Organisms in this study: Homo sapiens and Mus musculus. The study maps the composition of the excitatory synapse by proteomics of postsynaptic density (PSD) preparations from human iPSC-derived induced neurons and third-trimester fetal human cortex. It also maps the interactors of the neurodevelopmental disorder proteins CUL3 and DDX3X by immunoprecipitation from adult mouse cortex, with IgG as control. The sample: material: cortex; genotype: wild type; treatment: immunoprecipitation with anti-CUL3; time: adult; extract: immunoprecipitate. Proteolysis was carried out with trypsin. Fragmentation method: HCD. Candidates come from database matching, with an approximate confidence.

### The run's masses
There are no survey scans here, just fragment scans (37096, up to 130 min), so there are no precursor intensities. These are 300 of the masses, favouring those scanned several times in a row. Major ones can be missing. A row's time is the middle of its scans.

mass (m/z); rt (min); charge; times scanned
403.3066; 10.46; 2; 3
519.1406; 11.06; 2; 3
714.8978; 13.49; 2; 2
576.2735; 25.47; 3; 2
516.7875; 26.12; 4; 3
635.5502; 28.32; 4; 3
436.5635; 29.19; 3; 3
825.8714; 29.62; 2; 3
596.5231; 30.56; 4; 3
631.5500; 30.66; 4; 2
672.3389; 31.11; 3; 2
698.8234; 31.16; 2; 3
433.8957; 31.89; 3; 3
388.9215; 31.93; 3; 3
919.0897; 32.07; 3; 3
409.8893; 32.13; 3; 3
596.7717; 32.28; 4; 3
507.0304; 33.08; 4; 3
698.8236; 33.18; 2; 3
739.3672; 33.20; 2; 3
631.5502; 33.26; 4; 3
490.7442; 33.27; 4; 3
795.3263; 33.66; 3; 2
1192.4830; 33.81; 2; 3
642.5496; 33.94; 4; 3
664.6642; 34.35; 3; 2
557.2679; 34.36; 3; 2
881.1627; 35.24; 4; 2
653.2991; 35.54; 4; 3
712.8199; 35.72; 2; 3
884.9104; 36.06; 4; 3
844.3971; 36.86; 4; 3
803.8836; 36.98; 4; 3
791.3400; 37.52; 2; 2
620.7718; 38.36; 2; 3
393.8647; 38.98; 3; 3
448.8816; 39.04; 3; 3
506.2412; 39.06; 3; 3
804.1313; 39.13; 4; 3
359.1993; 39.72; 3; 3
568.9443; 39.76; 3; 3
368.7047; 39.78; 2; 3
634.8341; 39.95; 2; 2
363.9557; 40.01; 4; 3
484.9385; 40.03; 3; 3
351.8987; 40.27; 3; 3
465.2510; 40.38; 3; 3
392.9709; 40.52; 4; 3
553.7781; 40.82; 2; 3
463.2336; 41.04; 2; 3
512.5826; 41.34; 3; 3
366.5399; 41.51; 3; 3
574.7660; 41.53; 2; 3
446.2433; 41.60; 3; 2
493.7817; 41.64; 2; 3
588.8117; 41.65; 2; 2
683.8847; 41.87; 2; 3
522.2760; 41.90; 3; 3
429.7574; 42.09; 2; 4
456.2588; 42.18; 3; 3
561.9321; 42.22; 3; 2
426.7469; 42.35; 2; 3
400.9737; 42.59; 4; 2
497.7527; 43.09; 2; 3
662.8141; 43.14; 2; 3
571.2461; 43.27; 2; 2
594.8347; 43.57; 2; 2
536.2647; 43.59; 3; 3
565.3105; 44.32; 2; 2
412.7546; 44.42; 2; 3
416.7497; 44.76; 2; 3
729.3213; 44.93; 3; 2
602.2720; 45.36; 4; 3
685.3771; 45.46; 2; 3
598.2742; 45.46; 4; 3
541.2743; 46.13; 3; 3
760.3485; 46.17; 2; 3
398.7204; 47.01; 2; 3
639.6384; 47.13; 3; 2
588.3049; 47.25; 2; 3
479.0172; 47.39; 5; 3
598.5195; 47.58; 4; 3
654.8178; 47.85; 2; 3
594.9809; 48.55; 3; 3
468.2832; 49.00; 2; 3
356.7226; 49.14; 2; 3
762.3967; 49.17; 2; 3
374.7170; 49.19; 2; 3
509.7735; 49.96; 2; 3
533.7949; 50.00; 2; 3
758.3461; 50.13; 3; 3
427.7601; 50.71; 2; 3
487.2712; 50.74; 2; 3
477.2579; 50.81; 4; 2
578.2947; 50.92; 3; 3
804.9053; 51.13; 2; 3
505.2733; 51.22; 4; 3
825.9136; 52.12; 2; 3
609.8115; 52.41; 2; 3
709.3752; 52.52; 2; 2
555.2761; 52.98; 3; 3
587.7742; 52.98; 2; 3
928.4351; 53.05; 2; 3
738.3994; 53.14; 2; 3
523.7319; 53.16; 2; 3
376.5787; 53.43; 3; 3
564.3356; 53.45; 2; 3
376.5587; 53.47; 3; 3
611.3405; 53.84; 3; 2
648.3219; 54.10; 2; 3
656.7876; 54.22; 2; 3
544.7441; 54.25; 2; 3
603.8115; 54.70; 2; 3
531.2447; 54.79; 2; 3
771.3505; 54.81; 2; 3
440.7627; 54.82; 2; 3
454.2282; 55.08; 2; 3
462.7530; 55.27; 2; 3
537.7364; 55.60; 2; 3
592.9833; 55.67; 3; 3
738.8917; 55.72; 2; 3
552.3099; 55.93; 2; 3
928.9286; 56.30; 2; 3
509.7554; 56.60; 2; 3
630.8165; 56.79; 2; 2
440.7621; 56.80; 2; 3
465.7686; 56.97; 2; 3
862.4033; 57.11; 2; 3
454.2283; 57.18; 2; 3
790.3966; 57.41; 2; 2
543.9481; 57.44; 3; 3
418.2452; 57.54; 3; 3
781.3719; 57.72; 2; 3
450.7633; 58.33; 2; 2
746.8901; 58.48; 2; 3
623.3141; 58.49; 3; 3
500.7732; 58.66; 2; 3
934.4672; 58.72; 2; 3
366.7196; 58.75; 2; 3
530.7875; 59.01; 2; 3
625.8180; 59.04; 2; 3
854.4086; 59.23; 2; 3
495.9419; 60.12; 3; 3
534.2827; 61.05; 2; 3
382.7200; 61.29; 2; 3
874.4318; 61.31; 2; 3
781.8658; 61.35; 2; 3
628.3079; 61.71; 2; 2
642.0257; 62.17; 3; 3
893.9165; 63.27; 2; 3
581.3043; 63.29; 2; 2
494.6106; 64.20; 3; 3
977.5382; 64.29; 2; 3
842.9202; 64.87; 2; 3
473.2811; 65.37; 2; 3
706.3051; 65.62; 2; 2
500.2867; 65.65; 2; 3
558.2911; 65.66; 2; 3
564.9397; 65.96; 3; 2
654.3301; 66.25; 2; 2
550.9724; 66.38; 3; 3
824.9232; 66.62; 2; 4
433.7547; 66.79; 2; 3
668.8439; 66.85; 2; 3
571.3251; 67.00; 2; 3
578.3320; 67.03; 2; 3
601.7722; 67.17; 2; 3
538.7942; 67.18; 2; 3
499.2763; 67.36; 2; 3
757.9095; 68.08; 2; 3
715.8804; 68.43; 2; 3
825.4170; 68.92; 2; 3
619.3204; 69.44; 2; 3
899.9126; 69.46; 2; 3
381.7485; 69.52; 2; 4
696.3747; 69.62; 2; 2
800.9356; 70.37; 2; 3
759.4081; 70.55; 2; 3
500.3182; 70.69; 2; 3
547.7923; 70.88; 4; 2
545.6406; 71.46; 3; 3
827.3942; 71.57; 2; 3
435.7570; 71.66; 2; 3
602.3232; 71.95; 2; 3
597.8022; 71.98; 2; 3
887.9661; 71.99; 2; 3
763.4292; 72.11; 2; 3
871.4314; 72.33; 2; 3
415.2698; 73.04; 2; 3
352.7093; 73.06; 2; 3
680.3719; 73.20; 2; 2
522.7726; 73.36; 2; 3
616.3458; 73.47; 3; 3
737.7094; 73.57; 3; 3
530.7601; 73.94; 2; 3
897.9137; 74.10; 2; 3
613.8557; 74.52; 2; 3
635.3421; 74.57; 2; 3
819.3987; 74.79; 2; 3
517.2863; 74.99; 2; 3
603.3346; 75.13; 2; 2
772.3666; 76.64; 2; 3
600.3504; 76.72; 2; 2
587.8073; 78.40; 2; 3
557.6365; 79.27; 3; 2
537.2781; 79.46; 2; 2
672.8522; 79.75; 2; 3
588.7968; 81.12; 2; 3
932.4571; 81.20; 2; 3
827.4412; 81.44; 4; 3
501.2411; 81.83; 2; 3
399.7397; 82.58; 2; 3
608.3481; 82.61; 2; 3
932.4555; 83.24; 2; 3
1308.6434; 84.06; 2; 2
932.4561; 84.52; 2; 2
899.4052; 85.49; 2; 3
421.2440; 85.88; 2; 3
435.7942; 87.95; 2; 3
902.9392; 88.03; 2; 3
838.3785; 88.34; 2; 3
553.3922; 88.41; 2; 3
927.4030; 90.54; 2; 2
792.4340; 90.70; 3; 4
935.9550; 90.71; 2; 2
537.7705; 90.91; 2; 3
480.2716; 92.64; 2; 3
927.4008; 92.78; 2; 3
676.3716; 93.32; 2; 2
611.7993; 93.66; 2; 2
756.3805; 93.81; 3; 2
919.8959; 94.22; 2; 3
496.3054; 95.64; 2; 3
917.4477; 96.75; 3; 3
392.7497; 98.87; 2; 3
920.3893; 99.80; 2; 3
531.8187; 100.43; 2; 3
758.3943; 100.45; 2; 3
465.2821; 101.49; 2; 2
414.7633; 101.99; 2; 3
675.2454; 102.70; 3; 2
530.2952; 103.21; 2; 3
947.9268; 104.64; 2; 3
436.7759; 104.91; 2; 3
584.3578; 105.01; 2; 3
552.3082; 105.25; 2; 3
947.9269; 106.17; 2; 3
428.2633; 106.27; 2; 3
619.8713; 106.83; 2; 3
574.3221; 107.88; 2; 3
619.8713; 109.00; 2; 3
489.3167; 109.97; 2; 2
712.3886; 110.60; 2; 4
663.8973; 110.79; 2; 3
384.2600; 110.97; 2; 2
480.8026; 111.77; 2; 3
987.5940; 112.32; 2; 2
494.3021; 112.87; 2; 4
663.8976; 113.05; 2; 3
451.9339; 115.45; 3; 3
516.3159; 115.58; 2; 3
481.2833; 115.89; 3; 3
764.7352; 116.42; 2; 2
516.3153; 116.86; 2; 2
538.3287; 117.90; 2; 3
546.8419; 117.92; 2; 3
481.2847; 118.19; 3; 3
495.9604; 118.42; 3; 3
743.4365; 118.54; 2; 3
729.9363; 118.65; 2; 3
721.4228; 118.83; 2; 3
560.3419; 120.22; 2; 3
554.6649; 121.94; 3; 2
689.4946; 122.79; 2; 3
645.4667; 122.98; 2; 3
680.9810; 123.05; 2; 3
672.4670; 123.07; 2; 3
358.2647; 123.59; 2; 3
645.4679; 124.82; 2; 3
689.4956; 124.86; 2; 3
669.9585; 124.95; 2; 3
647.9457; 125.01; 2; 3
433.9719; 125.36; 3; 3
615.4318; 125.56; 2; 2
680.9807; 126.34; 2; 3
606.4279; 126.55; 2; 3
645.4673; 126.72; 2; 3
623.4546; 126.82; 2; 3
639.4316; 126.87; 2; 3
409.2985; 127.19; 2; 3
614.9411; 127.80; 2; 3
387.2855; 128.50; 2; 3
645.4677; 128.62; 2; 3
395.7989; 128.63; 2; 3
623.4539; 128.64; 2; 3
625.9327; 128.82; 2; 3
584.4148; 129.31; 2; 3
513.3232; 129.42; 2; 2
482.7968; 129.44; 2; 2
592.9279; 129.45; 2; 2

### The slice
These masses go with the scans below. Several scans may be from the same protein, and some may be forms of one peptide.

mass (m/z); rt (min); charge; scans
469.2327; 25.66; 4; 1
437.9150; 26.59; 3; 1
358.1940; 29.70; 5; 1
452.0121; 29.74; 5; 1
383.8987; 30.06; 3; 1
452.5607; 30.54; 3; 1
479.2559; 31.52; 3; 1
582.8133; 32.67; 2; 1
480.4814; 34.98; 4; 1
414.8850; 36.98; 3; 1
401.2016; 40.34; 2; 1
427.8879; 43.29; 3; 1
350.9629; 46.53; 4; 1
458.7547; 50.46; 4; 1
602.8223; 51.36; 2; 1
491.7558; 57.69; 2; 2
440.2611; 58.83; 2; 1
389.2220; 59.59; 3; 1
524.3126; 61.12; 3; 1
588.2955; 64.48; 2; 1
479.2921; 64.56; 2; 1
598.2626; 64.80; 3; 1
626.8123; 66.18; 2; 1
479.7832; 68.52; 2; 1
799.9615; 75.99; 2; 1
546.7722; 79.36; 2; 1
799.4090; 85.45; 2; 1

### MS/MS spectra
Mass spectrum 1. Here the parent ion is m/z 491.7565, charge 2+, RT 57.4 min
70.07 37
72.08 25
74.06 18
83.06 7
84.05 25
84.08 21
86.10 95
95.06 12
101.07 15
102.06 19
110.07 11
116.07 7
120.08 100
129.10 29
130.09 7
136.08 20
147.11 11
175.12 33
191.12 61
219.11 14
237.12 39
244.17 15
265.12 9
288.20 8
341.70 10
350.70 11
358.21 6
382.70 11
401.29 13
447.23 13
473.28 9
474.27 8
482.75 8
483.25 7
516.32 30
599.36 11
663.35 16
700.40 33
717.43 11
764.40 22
What it could be:
1. AFTM(ox)DILR - very strong
Protein: Dystonin (Dst, Q91ZU6)
Ions assigned:
120.08,Imm-F
86.10,Imm-L/I
191.12,a2+
175.12,y1+
700.40,y6-CH4SO+
516.32,y4+
764.40,y6+
74.06,Imm-T
663.35,y5+
219.11,b2+
447.23,y7-H2O++
401.29,y3+
382.70,y6++
350.70,y6-CH4SO++
288.20,y2+
482.75,p-H2O++
483.25,p-NH3++

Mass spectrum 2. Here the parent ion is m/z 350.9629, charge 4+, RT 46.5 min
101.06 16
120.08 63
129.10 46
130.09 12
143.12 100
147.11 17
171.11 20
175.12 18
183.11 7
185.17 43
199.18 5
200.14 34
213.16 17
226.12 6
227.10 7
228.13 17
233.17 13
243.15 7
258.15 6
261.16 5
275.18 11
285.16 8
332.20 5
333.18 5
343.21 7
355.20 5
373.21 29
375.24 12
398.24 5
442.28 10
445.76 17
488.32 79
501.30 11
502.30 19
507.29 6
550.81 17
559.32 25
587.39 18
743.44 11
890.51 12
What it could be:
1. IGLNLFNKKPEK - very strong
Protein: IQ motif and SEC7 domain-containing protein 1 (Iqsec1, Q8R0S2) (or a close relative)
Ions assigned:
143.12,a2+
120.08,Imm-F
129.10,y1-H2O+
200.14,internal-LN-CO
373.21,y3+
559.32,y9++
171.11,b2+
502.30,y8++
550.81,y9-NH3++
147.11,y1+
445.76,y7++
228.13,internal-LN
233.17,internal-LF-CO
890.51,y7+
130.09,y1-NH3+
501.30,y4+
743.44,y6+
285.16,internal-GLN
243.15,internal-NK
227.10,internal-PE
258.15,y2-H2O+
261.16,internal-LF
398.24,b4+
355.20,y3-H2O+

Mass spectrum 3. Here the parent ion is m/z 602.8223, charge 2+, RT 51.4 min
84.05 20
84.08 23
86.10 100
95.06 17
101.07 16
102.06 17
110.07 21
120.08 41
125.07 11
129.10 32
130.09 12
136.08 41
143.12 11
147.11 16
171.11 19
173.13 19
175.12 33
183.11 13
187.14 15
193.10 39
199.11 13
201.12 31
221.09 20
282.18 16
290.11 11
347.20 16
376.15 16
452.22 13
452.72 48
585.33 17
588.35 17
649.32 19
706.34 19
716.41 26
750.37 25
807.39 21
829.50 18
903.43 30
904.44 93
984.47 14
What it could be:
1. LDM(ox)LQQIATR - very strong
Protein: Dystonin (Dst, Q91ZU6)
Ions assigned:
86.10,Imm-L/I
175.12,y1+
201.12,a2+
716.41,y6+
84.05,Imm-Q-NH3
829.50,y7+
588.35,y5+
376.15,b3+
347.20,y3+
101.07,Imm-Q

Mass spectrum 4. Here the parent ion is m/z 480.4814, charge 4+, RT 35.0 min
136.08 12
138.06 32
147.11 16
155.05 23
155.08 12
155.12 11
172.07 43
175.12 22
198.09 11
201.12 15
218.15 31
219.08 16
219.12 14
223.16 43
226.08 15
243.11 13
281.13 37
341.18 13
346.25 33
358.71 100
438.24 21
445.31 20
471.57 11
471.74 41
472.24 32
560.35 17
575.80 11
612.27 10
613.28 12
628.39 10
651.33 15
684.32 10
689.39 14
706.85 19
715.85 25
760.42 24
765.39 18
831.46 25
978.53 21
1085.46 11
What it could be:
1. GNAM(ox)VEEGHFAAEDVKAK - very strong
Protein: Spectrin alpha chain, non-erythrocytic 1 (Sptan1, P16546)
Ions assigned:
172.07,b2+
223.16,y4++
346.25,y3+
472.24,internal-EDVK
218.15,y2+
831.46,y8+
715.85,y13++
760.42,y7+
155.05,b2-NH3+
978.53,y9+
445.31,y4+
706.85,y13-H2O++
765.39,y14++
560.35,y5+
147.11,y1+
219.08,internal-AM(ox)
201.12,y2-NH3+
226.08,b3-NH3+
651.33,y12++
219.12,internal-FA
689.39,y6+
243.11,b3+

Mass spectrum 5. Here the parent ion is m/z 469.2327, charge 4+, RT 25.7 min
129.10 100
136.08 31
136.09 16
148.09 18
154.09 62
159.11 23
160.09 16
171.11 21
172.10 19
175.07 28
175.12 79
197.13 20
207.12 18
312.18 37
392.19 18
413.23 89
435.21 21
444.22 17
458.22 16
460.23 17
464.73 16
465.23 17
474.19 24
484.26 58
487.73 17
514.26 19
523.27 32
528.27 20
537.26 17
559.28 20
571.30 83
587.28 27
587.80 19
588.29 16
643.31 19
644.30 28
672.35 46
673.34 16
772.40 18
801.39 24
What it could be:
1. DSDRIGKDSVETSATHR - very strong
Protein: Dystonin (Dst, Q91ZU6)
Ions assigned:
413.23,y3+
571.30,y5+
175.12,y1+
484.26,y4+
672.35,y6+
312.18,y2+
175.07,a2+
644.30,b6+
587.28,b5+
474.19,b4+
801.39,y7+
435.21,b12+++
171.11,internal-IG
528.27,b10-H2O++
559.28,a5+
643.31,b12-H2O++
772.40,b7+
392.19,y7-H2O++
207.12,y3++
537.26,b10++
444.22,b8++
487.73,b9++
464.73,p-H2O++++

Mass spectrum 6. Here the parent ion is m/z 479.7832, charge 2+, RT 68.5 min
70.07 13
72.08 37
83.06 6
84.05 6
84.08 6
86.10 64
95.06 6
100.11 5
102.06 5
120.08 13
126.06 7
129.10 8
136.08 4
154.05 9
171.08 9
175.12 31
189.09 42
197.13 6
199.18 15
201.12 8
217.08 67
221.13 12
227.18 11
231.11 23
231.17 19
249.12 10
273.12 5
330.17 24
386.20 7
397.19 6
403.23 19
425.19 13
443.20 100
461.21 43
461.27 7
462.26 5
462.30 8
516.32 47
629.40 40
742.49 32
What it could be:
1. SQ(deam)LLILDR - very strong
Protein: Syntaxin-binding protein 1 (Stxbp1, O08599) (or a close relative)
Ions assigned:
217.08,b2+
86.10,Imm-L/I
516.32,y4+
189.09,a2+
629.40,y5+
742.49,y6+
175.12,y1+
330.17,b3+
403.23,y3+
199.18,internal-LL-CO
227.18,internal-LL
386.20,y3-NH3+
273.12,y2-NH3+

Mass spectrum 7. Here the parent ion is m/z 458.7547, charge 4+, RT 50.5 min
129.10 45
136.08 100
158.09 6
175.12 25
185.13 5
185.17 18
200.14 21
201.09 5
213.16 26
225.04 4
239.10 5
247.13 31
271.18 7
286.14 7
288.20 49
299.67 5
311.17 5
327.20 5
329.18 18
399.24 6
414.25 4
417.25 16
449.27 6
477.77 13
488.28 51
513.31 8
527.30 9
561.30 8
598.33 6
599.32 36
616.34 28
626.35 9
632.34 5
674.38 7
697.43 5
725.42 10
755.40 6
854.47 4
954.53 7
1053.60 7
What it could be:
1. AKEPTKLADVYQAELR - very strong
Protein: Glial fibrillary acidic protein (Gfap, P03995)
Ions assigned:
136.08,Imm-Y
488.28,y4+
288.20,y2+
599.32,y5-NH3+
616.34,y5+
175.12,y1+
200.14,b2+
329.18,b3+
417.25,y3+
477.77,b9++
527.30,b10++
626.35,internal-PTKLAD
271.18,y2-NH3+
286.14,internal-ADV
954.53,b9+
1053.60,b10+
399.24,y3-H2O+
158.09,y1-NH3+
598.33,y5-H2O+
201.09,internal-AE
311.17,b3-H2O+
327.20,internal-PTK
299.67,y5-H2O++
185.13,internal-LA

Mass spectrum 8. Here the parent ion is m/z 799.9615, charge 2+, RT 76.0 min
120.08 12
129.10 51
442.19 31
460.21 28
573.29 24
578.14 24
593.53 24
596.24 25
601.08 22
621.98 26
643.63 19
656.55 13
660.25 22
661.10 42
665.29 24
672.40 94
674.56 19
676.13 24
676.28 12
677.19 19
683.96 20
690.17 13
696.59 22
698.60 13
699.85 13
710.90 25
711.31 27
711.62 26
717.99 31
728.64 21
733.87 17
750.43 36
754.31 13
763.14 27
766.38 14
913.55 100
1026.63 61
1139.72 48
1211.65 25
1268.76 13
What it could be:
1. S(fo)SKELLLQPVTISR - very weak
2. SS(fo)KELLLQPVTISR - very weak
3. (fo)-SSKELLLQPVTISR - very weak
4. SSK(fo)ELLLQPVTISR - very weak
Localization is not certain.
Protein: Actin-related protein 2/3 complex subunit 4 (Arpc4, P59999), if the peptide is right
Ions assigned, assuming the first:
913.55,y8+
672.40,y6+
1026.63,y9+
1139.72,y10+
442.19,b4-H2O+
460.21,b4+
573.29,b5+
1268.76,y11+

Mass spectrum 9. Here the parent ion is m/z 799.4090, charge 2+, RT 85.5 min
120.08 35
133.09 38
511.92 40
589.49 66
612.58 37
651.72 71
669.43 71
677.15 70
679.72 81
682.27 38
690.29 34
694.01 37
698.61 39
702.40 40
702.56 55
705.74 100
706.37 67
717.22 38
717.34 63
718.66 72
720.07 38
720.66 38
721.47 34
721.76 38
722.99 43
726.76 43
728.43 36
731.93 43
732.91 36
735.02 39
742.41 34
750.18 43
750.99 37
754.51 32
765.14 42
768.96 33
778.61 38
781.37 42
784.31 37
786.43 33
What it could be: unknown

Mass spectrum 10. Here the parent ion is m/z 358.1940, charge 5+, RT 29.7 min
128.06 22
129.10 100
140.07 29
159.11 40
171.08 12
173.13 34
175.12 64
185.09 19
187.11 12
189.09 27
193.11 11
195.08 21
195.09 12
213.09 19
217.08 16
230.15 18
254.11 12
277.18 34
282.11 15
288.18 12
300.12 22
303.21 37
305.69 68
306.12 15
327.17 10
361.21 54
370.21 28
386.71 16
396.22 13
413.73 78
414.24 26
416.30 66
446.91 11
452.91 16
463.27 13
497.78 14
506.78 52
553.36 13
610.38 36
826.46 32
What it could be:
1. ETSLDTKSVSEGHLKR - very strong
Protein: Glial fibrillary acidic protein (Gfap, P03995)
Ions assigned:
413.73,y7++
305.69,y5++
416.30,y3+
175.12,y1+
361.21,y6-H2O++
506.78,y9++
159.11,internal-SV-CO
303.21,y2+
610.38,y5+
277.18,y4++
826.46,y7+
370.21,y6++
189.09,internal-TS
300.12,b3-H2O+
213.09,b2-H2O+
230.15,internal-TK
217.08,internal-DT
452.91,y12+++
497.78,y9-H2O++
553.36,y4+
463.27,y8++
171.08,internal-TS-H2O
187.11,internal-SV
195.09,internal-GH

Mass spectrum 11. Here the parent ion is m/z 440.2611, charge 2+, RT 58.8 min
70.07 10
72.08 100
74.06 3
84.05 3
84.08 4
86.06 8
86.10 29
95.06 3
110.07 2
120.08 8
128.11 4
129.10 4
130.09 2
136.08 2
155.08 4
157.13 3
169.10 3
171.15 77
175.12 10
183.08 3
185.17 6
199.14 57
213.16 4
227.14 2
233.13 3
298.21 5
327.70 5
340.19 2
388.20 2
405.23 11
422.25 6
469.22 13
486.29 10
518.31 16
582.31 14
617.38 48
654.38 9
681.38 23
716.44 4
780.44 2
What it could be:
1. VVVLFM(ox)R - very strong
Protein: Metabotropic glutamate receptor 3 (Grm3, Q9QYS2)
Ions assigned:
72.08,Imm-V
171.15,a2+
199.14,b2+
617.38,y5-CH4SO+
86.10,Imm-L/I
681.38,y5+
518.31,y4-CH4SO+
582.31,y4+
469.22,y3+
405.23,y3-CH4SO+
175.12,y1+
120.08,Imm-F
185.17,internal-VL-CO
298.21,b3+
716.44,y6-CH4SO+
213.16,internal-VL
780.44,y6+

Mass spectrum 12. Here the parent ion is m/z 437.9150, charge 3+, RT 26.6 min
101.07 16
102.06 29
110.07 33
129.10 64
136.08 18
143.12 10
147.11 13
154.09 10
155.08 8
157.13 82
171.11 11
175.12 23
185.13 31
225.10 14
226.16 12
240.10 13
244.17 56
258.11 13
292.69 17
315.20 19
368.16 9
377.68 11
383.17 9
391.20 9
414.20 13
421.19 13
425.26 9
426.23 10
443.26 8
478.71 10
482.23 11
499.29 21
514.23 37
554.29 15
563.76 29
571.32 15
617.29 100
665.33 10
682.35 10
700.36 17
What it could be:
1. LKQEIEQQAPK - very strong
Protein: Dystonin (Dst, Q91ZU6)
Ions assigned:
129.10,y1-H2O+
244.17,y2+
102.06,Imm-E
499.29,b4+
315.20,y3+
700.36,y6+
101.07,Imm-Q
554.29,y5-NH3+
571.32,y5+
147.11,y1+
226.16,y2-H2O+
426.23,y4-NH3+
682.35,y6-H2O+
443.26,y4+

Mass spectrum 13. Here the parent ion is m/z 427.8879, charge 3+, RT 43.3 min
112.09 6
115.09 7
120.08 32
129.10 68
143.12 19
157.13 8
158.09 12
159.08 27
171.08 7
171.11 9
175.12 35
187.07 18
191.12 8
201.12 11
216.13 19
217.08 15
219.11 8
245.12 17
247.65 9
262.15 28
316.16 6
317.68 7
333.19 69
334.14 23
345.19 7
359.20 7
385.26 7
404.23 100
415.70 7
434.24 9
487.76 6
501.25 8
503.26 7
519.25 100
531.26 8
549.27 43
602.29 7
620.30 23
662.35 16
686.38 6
What it could be:
1. SKFADLTDAASR - very strong
Protein: Glial fibrillary acidic protein (Gfap, P03995)
Ions assigned:
519.25,y5+
404.23,y4+
333.19,y3+
549.27,b5+
175.12,y1+
120.08,Imm-F
262.15,y2+
159.08,internal-AS
620.30,y6+
334.14,internal-FAD
216.13,b2+
187.07,internal-AD
245.12,y2-NH3+
662.35,b6+
217.08,internal-TD
158.09,y1-NH3+
434.24,b4+
191.12,internal-FA-CO
501.25,y5-H2O+
531.26,b5-H2O+
219.11,internal-FA
415.70,y8-H2O++
345.19,b3-H2O+
602.29,y6-H2O+
316.16,y3-NH3+
112.09,Imm-R-NH3

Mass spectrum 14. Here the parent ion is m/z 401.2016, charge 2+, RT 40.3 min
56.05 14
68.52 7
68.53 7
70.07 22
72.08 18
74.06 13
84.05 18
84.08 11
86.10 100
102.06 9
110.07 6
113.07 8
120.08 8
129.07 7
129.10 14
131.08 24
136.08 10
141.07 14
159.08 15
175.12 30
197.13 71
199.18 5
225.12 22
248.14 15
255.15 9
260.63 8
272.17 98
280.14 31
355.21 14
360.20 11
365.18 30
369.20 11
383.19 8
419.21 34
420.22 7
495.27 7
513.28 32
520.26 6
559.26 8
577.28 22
What it could be:
1. (pyro)-QLGTM(ox)PR - very strong
Protein: Glial fibrillary acidic protein (Gfap, P03995)
Ions assigned:
86.10,Imm-L/I
272.17,y2+
197.13,a2+
419.21,y3+
513.28,y5-CH4SO+
280.14,y5-H2O++
365.18,b4-H2O+
175.12,y1+
131.08,internal-GT-CO
225.12,b2+
70.07,Imm-P
577.28,y5+
84.05,a1+
159.08,internal-GT
141.07,internal-GT-H2O
355.21,y3-CH4SO+
74.06,Imm-T
369.20,p-CH4SO++
255.15,y2-NH3+
383.19,b4+
260.63,y4++
559.26,y5-H2O+
520.26,y4+

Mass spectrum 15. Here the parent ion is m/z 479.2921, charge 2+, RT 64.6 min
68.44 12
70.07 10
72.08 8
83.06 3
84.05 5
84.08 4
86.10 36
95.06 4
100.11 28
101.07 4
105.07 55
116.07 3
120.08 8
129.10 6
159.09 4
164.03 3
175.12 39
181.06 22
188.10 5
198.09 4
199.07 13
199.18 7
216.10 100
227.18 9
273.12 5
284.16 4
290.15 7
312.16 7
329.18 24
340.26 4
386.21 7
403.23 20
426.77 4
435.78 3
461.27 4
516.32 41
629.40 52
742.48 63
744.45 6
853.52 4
Relative to scan 6, the neutral mass is about 0.98 Da lighter. Shared peaks include that scan's y1+, y3+, y4+, y5+ and y6+. Moved by the same mass: that scan's b2+ to 216.10, b3+ to 329.18.
What it could be:
1. SQLLILDR - very strong
Protein: Syntaxin-binding protein 1 (Stxbp1, O08599) (or a close relative)
Ions assigned:
216.10,b2+
742.48,y6+
629.40,y5+
516.32,y4+
175.12,y1+
86.10,Imm-L/I
329.18,b3+
403.23,y3+
199.07,b2-NH3+
227.18,internal-LL
199.18,internal-LL-CO
386.21,y3-NH3+
290.15,y2+
312.16,b3-NH3+
84.05,Imm-Q-NH3
273.12,y2-NH3+
188.10,a2+
426.77,y7-H2O++
853.52,y7-NH3+
198.09,b2-H2O+
340.26,internal-LLI
101.07,Imm-Q
435.78,y7++

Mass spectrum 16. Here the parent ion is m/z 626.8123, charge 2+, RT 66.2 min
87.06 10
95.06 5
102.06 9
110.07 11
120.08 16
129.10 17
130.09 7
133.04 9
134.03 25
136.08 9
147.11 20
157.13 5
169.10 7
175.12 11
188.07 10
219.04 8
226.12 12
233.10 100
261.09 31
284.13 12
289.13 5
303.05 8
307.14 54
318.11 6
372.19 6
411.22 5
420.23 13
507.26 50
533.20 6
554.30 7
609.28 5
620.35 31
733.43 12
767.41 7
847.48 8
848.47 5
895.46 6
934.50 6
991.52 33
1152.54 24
What it could be:
1. (fo)-ISEQTYQLSR - very weak
Protein: Syntaxin-binding protein 1 (Stxbp1, O08599), if the peptide is right
Ions assigned:
175.12,y1+
102.06,Imm-E
136.08,Imm-Y
767.41,y6+
895.46,y7+

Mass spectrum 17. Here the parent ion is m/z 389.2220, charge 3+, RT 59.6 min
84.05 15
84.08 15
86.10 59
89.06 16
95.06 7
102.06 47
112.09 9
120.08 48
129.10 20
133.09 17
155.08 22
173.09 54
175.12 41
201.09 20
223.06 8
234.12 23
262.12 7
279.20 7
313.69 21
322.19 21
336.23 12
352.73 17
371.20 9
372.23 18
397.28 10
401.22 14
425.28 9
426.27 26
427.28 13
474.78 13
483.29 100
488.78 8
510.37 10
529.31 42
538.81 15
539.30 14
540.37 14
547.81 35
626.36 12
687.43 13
What it could be:
1. AENFFILRR - very strong
Protein: Actin-related protein 2/3 complex subunit 4 (Arpc4, P59999)
Ions assigned:
483.29,y7++
86.10,Imm-L/I
173.09,a2+
120.08,Imm-F
102.06,Imm-E
175.12,y1+
547.81,y8++
426.27,y6++
234.12,internal-NF-CO
201.09,b2+
352.73,y5++
84.05,Imm-E-H2O
538.81,y8-H2O++
540.37,y4-NH3+
539.30,y8-NH3++
474.78,y7-NH3++
687.43,y5-NH3+
427.28,y3-NH3+
112.09,Imm-R-NH3
279.20,y4++
262.12,internal-NF

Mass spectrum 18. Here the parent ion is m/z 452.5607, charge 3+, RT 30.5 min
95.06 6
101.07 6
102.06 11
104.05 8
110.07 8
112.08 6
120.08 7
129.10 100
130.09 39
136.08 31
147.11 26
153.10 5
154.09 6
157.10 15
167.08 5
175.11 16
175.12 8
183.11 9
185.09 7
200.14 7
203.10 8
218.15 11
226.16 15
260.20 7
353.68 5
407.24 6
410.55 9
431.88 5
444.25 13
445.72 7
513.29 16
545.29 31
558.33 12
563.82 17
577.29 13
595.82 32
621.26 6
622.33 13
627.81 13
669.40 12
What it could be:
1. TTM(ox)RDLSQM(ox)LK - very strong
Protein: Syntaxin-binding protein 1 (Stxbp1, O08599)
Ions assigned:
129.10,y1-H2O+
130.09,y1-NH3+
595.82,y10-CH4SO++
545.29,y9-CH4SO++
147.11,y1+
175.11,a2+
622.33,y5+
627.81,y10++
577.29,y9++
558.33,y5-CH4SO+
104.05,Imm-M
203.10,b2+
185.09,b2-H2O+
260.20,y2+
101.07,Imm-Q
407.24,y3+
621.26,b5+

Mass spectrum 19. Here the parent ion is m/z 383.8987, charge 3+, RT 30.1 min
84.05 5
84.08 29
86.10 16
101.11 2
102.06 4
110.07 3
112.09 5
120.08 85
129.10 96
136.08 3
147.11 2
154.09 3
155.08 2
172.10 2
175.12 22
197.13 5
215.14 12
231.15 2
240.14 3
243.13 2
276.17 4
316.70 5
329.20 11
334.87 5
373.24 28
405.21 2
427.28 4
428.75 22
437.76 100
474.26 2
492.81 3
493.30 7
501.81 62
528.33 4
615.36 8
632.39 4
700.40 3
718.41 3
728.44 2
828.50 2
What it could be:
1. FKELSTLRR - very strong
Protein: Spectrin alpha chain, non-erythrocytic 1 (Sptan1, P16546)
Ions assigned:
437.76,y7++
120.08,Imm-F
501.81,y8++
84.08,Imm-K-NH3
373.24,y6++
428.75,y7-H2O++
175.12,y1+
86.10,Imm-L/I
215.14,internal-TL
615.36,y5-NH3+
493.30,y8-NH3++
316.70,y5++
197.13,internal-TL-H2O
334.87,y8+++
84.05,Imm-E-H2O
112.09,Imm-R-NH3
102.06,Imm-E
528.33,y4-NH3+
632.39,y5+
276.17,b2+
427.28,y3-NH3+
492.81,y8-H2O++
728.44,y6-NH3+
405.21,b3+
101.11,Imm-K
243.13,internal-EL

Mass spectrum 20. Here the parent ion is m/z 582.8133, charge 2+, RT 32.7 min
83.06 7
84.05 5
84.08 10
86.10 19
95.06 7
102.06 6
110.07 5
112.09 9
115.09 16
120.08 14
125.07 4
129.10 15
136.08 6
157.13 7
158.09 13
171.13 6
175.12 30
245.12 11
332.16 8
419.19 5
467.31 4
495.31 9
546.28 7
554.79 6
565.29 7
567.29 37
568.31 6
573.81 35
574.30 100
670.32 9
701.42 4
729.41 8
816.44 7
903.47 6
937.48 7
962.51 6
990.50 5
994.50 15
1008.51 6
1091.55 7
What it could be:
1. RKM(ox)LPSSSSR - very strong
Protein: Uncharacterized protein NKAPD1 (NKAPD1, Q6ZUT1, Homo sapiens)
Ions assigned:
574.30,p-NH3++
573.81,p-H2O++
175.12,y1+
86.10,Imm-L/I
158.09,y1-NH3+
245.12,y2-NH3+
84.08,Imm-K-NH3
112.09,Imm-R-NH3
729.41,b6+
332.16,y3-NH3+
816.44,b7+
903.47,b8+
962.51,a9+
1008.51,y9+
990.50,b9+
419.19,y4-NH3+

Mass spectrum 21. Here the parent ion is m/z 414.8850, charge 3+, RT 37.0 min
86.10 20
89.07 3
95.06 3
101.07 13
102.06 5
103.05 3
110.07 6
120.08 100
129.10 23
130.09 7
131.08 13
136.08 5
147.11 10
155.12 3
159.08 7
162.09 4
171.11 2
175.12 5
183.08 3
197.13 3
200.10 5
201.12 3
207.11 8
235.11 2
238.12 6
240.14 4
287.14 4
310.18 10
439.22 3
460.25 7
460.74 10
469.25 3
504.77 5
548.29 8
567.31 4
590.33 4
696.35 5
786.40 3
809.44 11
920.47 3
What it could be:
1. FSAQLEKEYK - very strong
Protein: Glycogen phosphorylase, brain form (Pygb, Q8CI94)
Ions assigned:
120.08,Imm-F
129.10,y1-H2O+
86.10,Imm-L/I
101.07,Imm-Q
131.08,internal-SA-CO
809.44,y6+
310.18,y2+
460.74,y7-NH3++
147.11,y1+
207.11,a2+
548.29,y9++
130.09,y1-NH3+
159.08,internal-SA
460.25,y7-H2O++
696.35,y5+
200.10,internal-AQ
136.08,Imm-Y
504.77,y8++
102.06,Imm-E
287.14,internal-SAQ
567.31,y4+
920.47,y7-NH3+
439.22,y3+
469.25,y7++
235.11,b2+

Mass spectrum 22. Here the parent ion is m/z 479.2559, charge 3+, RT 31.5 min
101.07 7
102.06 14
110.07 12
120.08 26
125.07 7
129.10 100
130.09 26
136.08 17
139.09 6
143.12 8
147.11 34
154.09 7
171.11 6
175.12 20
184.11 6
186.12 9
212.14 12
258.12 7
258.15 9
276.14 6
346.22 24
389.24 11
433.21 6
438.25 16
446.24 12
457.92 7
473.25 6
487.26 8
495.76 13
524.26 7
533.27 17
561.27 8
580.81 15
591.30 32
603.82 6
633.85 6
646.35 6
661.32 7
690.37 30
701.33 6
What it could be:
1. M(ox)KGLN(deam)GKVSDLEK - very strong
Protein: Spectrin alpha chain, non-erythrocytic 1 (Sptan1, P16546)
Ions assigned:
129.10,y1-H2O+
147.11,y1+
591.30,y5+
690.37,y6+
130.09,y1-NH3+
438.25,y8++
102.06,Imm-E
495.76,y9++
446.24,b4+
212.14,b2-CH4SO+
389.24,y3+
258.15,y2-H2O+
561.27,b5+
524.26,b10++
457.92,p-CH4SO+++
473.25,p-H2O+++
276.14,b2+

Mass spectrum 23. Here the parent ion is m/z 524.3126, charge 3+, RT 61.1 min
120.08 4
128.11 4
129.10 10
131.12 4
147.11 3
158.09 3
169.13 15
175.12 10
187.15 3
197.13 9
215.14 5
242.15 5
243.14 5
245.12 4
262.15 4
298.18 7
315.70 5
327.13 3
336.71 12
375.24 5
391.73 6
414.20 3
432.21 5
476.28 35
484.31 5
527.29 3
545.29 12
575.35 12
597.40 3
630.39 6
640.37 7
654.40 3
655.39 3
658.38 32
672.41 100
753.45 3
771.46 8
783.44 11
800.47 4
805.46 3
What it could be:
1. SSKELLLQPVTISR - very strong
Protein: Actin-related protein 2/3 complex subunit 4 (Arpc4, P59999)
Ions assigned:
672.41,y6+
476.28,y4+
658.38,b6+
169.13,internal-PV-CO
575.35,y5+
545.29,b5+
336.71,y6++
783.44,y7-NH3+
175.12,y1+
197.13,internal-PV
771.46,b7+
640.37,b6-H2O+
298.18,internal-PVT
391.73,y7-H2O++
630.39,a6+
432.21,b4+
243.14,internal-EL
215.14,internal-TI
375.24,y3+
484.31,internal-KELL
242.15,internal-LQ
262.15,y2+
245.12,y2-NH3+
800.47,y7+
655.39,b12++
187.15,internal-TI-CO
654.40,y6-H2O+
158.09,y1-NH3+
527.29,b5-H2O+
753.45,b7-H2O+
414.20,b4-H2O+

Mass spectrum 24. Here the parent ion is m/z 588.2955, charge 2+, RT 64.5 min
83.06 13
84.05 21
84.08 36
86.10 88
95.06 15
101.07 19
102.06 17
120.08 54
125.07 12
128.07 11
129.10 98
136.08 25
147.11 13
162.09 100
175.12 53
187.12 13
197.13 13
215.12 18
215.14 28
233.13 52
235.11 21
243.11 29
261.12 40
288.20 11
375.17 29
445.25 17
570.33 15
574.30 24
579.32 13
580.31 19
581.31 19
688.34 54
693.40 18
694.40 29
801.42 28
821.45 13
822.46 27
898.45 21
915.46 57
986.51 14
What it could be:
1. (ac)-FANLNEQAAR - moderate
Protein: Alpha-internexin (Ina, P46660), if the peptide is right
Ions assigned:
162.09,a1+
86.10,Imm-L/I
915.46,y8+
688.34,y6+
120.08,Imm-F
175.12,y1+
233.13,a2+
261.12,b2+
375.17,b3+
243.11,b2-H2O+
801.42,y7+
574.30,y5+
898.45,y8-NH3+
84.05,Imm-E-H2O
101.07,Imm-Q
445.25,y4+
102.06,Imm-E
986.51,y9+

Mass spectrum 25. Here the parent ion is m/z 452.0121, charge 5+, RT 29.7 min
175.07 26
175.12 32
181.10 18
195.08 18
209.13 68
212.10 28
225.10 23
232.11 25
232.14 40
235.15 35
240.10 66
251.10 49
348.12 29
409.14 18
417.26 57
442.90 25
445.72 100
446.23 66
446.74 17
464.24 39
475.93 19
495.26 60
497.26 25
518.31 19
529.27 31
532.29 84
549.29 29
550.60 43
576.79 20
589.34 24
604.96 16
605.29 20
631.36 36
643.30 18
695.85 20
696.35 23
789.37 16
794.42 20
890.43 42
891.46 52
What it could be:
1. EQADYC(cam)VSHM(ox)KPYVDGKGR - very strong
Protein: Spectrin alpha chain, non-erythrocytic 1 (Sptan1, P16546)
Ions assigned:
532.29,y5+
209.13,y4++
240.10,b2-H2O+
417.26,y4+
550.60,y14+++
232.14,y2+
464.24,y12+++
631.36,y6+
175.12,y1+
497.26,y13+++
225.10,internal-SH
696.35,y12++ iso1
695.85,y12++
605.29,y15+++ iso1
794.42,y7+
643.30,y16+++
604.96,y15+++

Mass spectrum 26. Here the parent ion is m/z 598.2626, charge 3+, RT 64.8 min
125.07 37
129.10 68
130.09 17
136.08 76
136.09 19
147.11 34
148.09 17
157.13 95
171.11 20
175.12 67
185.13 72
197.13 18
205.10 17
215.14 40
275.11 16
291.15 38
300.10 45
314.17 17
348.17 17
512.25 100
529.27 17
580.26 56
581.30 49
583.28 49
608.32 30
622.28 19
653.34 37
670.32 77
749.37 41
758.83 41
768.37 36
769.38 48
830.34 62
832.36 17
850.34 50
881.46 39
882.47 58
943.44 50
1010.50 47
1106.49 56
What it could be:
1. (ac)-SFGSEHYLC(cam)SASSYR - very strong
Protein: Alpha-internexin (Ina, P46660)
Ions assigned:
512.25,y4+
670.32,y6+
136.08,Imm-Y
175.12,y1+
830.34,y7+
1106.49,y9+
943.44,y8+
850.34,b7+
583.28,y5+
758.83,y13++
622.28,y10++
832.36,y14++

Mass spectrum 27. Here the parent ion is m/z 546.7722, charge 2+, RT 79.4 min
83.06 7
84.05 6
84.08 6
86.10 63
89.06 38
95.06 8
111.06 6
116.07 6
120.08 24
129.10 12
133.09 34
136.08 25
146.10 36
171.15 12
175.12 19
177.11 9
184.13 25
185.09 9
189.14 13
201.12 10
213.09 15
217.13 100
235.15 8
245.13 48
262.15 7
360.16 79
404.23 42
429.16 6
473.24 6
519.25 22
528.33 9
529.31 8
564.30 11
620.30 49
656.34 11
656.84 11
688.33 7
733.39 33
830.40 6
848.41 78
Against scan 13, the neutral mass is about 189.11 Da lighter. The peaks in common include that scan's y1+, y2+, y4+, y5+ and y6+. Moved by the same mass: that scan's b4+ to 245.13 (b2+ here), b5+ to 360.16 (b3+ here), b6+ to 473.24 (b4+ here).
What it could be:
1. (+26)-FADLTDAASR - moderate
Protein: Glial fibrillary acidic protein (Gfap, P03995), if the peptide is right
Ions assigned:
217.13,a2+
360.16,b3+
848.41,y8+
86.10,Imm-L/I
620.30,y6+
245.13,b2+
404.23,y4+
146.10,a1+
733.39,y7+
120.08,Imm-F
519.25,y5+
175.12,y1+
262.15,y2+
830.40,y8-H2O+
473.24,b4+

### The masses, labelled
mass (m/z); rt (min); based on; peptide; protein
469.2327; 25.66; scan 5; DSDRIGKDSVETSATHR; Dst
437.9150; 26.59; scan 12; LKQEIEQQAPK; Dst
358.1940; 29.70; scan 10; ETSLDTKSVSEGHLKR; Gfap
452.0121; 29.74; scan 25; EQADYC(cam)VSHM(ox)KPYVDGKGR; Sptan1
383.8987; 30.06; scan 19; FKELSTLRR; Sptan1
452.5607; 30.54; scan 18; TTM(ox)RDLSQM(ox)LK; Stxbp1
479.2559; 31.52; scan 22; M(ox)KGLN(deam)GKVSDLEK; Sptan1
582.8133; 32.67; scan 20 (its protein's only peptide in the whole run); RKM(ox)LPSSSSR; NKAPD1 (rests on one peptide)
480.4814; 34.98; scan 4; GNAM(ox)VEEGHFAAEDVKAK; Sptan1
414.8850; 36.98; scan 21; FSAQLEKEYK; Pygb
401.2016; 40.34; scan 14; (pyro)-QLGTM(ox)PR; Gfap
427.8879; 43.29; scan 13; SKFADLTDAASR; Gfap
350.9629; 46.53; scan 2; IGLNLFNKKPEK; Iqsec1 (or a close relative)
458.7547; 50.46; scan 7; AKEPTKLADVYQAELR; Gfap
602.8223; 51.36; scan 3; LDM(ox)LQQIATR; Dst
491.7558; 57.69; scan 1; AFTM(ox)DILR; Dst
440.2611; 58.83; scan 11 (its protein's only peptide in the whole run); VVVLFM(ox)R; Grm3 (rests on one peptide)
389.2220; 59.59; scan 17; AENFFILRR; Arpc4
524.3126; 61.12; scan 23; SSKELLLQPVTISR; Arpc4
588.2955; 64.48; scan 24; (ac)-FANLNEQAAR (uncertain); Ina, if the peptide is right
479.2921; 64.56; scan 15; SQLLILDR; Stxbp1 (or a close relative)
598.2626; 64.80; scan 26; (ac)-SFGSEHYLC(cam)SASSYR; Ina
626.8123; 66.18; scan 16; (fo)-ISEQTYQLSR (only a guess); Stxbp1, if the peptide is right
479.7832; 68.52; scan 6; SQ(deam)LLILDR; Stxbp1 (or a close relative)
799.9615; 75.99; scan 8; S(fo)SKELLLQPVTISR (only a guess); Arpc4, if the peptide is right
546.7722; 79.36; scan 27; (+26)-FADLTDAASR (uncertain); Gfap, if the peptide is right
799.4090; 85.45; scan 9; unlabelled; -

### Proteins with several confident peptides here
- Scans 1, 3, 5 and 12: 4 peptides of Dystonin (Dst, Q91ZU6). These scans cover residues 383-392, 3927-3943, 4713-4723 and 5695-5702 of its 7393 residues.
- Scans 4, 19, 22 and 25: 4 peptides of Spectrin alpha chain, non-erythrocytic 1 (Sptan1, P16546). These scans cover residues 29-37, 847-864, 1951-1963 and 2436-2454 of its 2472 residues.
- Scans 6, 15 and 18: 2 peptides of Syntaxin-binding protein 1 (Stxbp1, O08599). These scans cover residues 228-235 and 322-332 of its 594 residues. 1 of the peptides could also come from a close relative. Scan 16 may belong here too.
- Scans 7, 10, 13 and 14: 4 peptides of Glial fibrillary acidic protein (Gfap, P03995). These scans cover residues 27-33, 103-118, 256-267 and 388-403 of its 430 residues. Scan 27 may belong here too.
- Scans 17 and 23: 2 peptides of Actin-related protein 2/3 complex subunit 4 (Arpc4, P59999). These scans cover residues 42-55 and 98-106 of its 168 residues. Scan 8 may belong here too.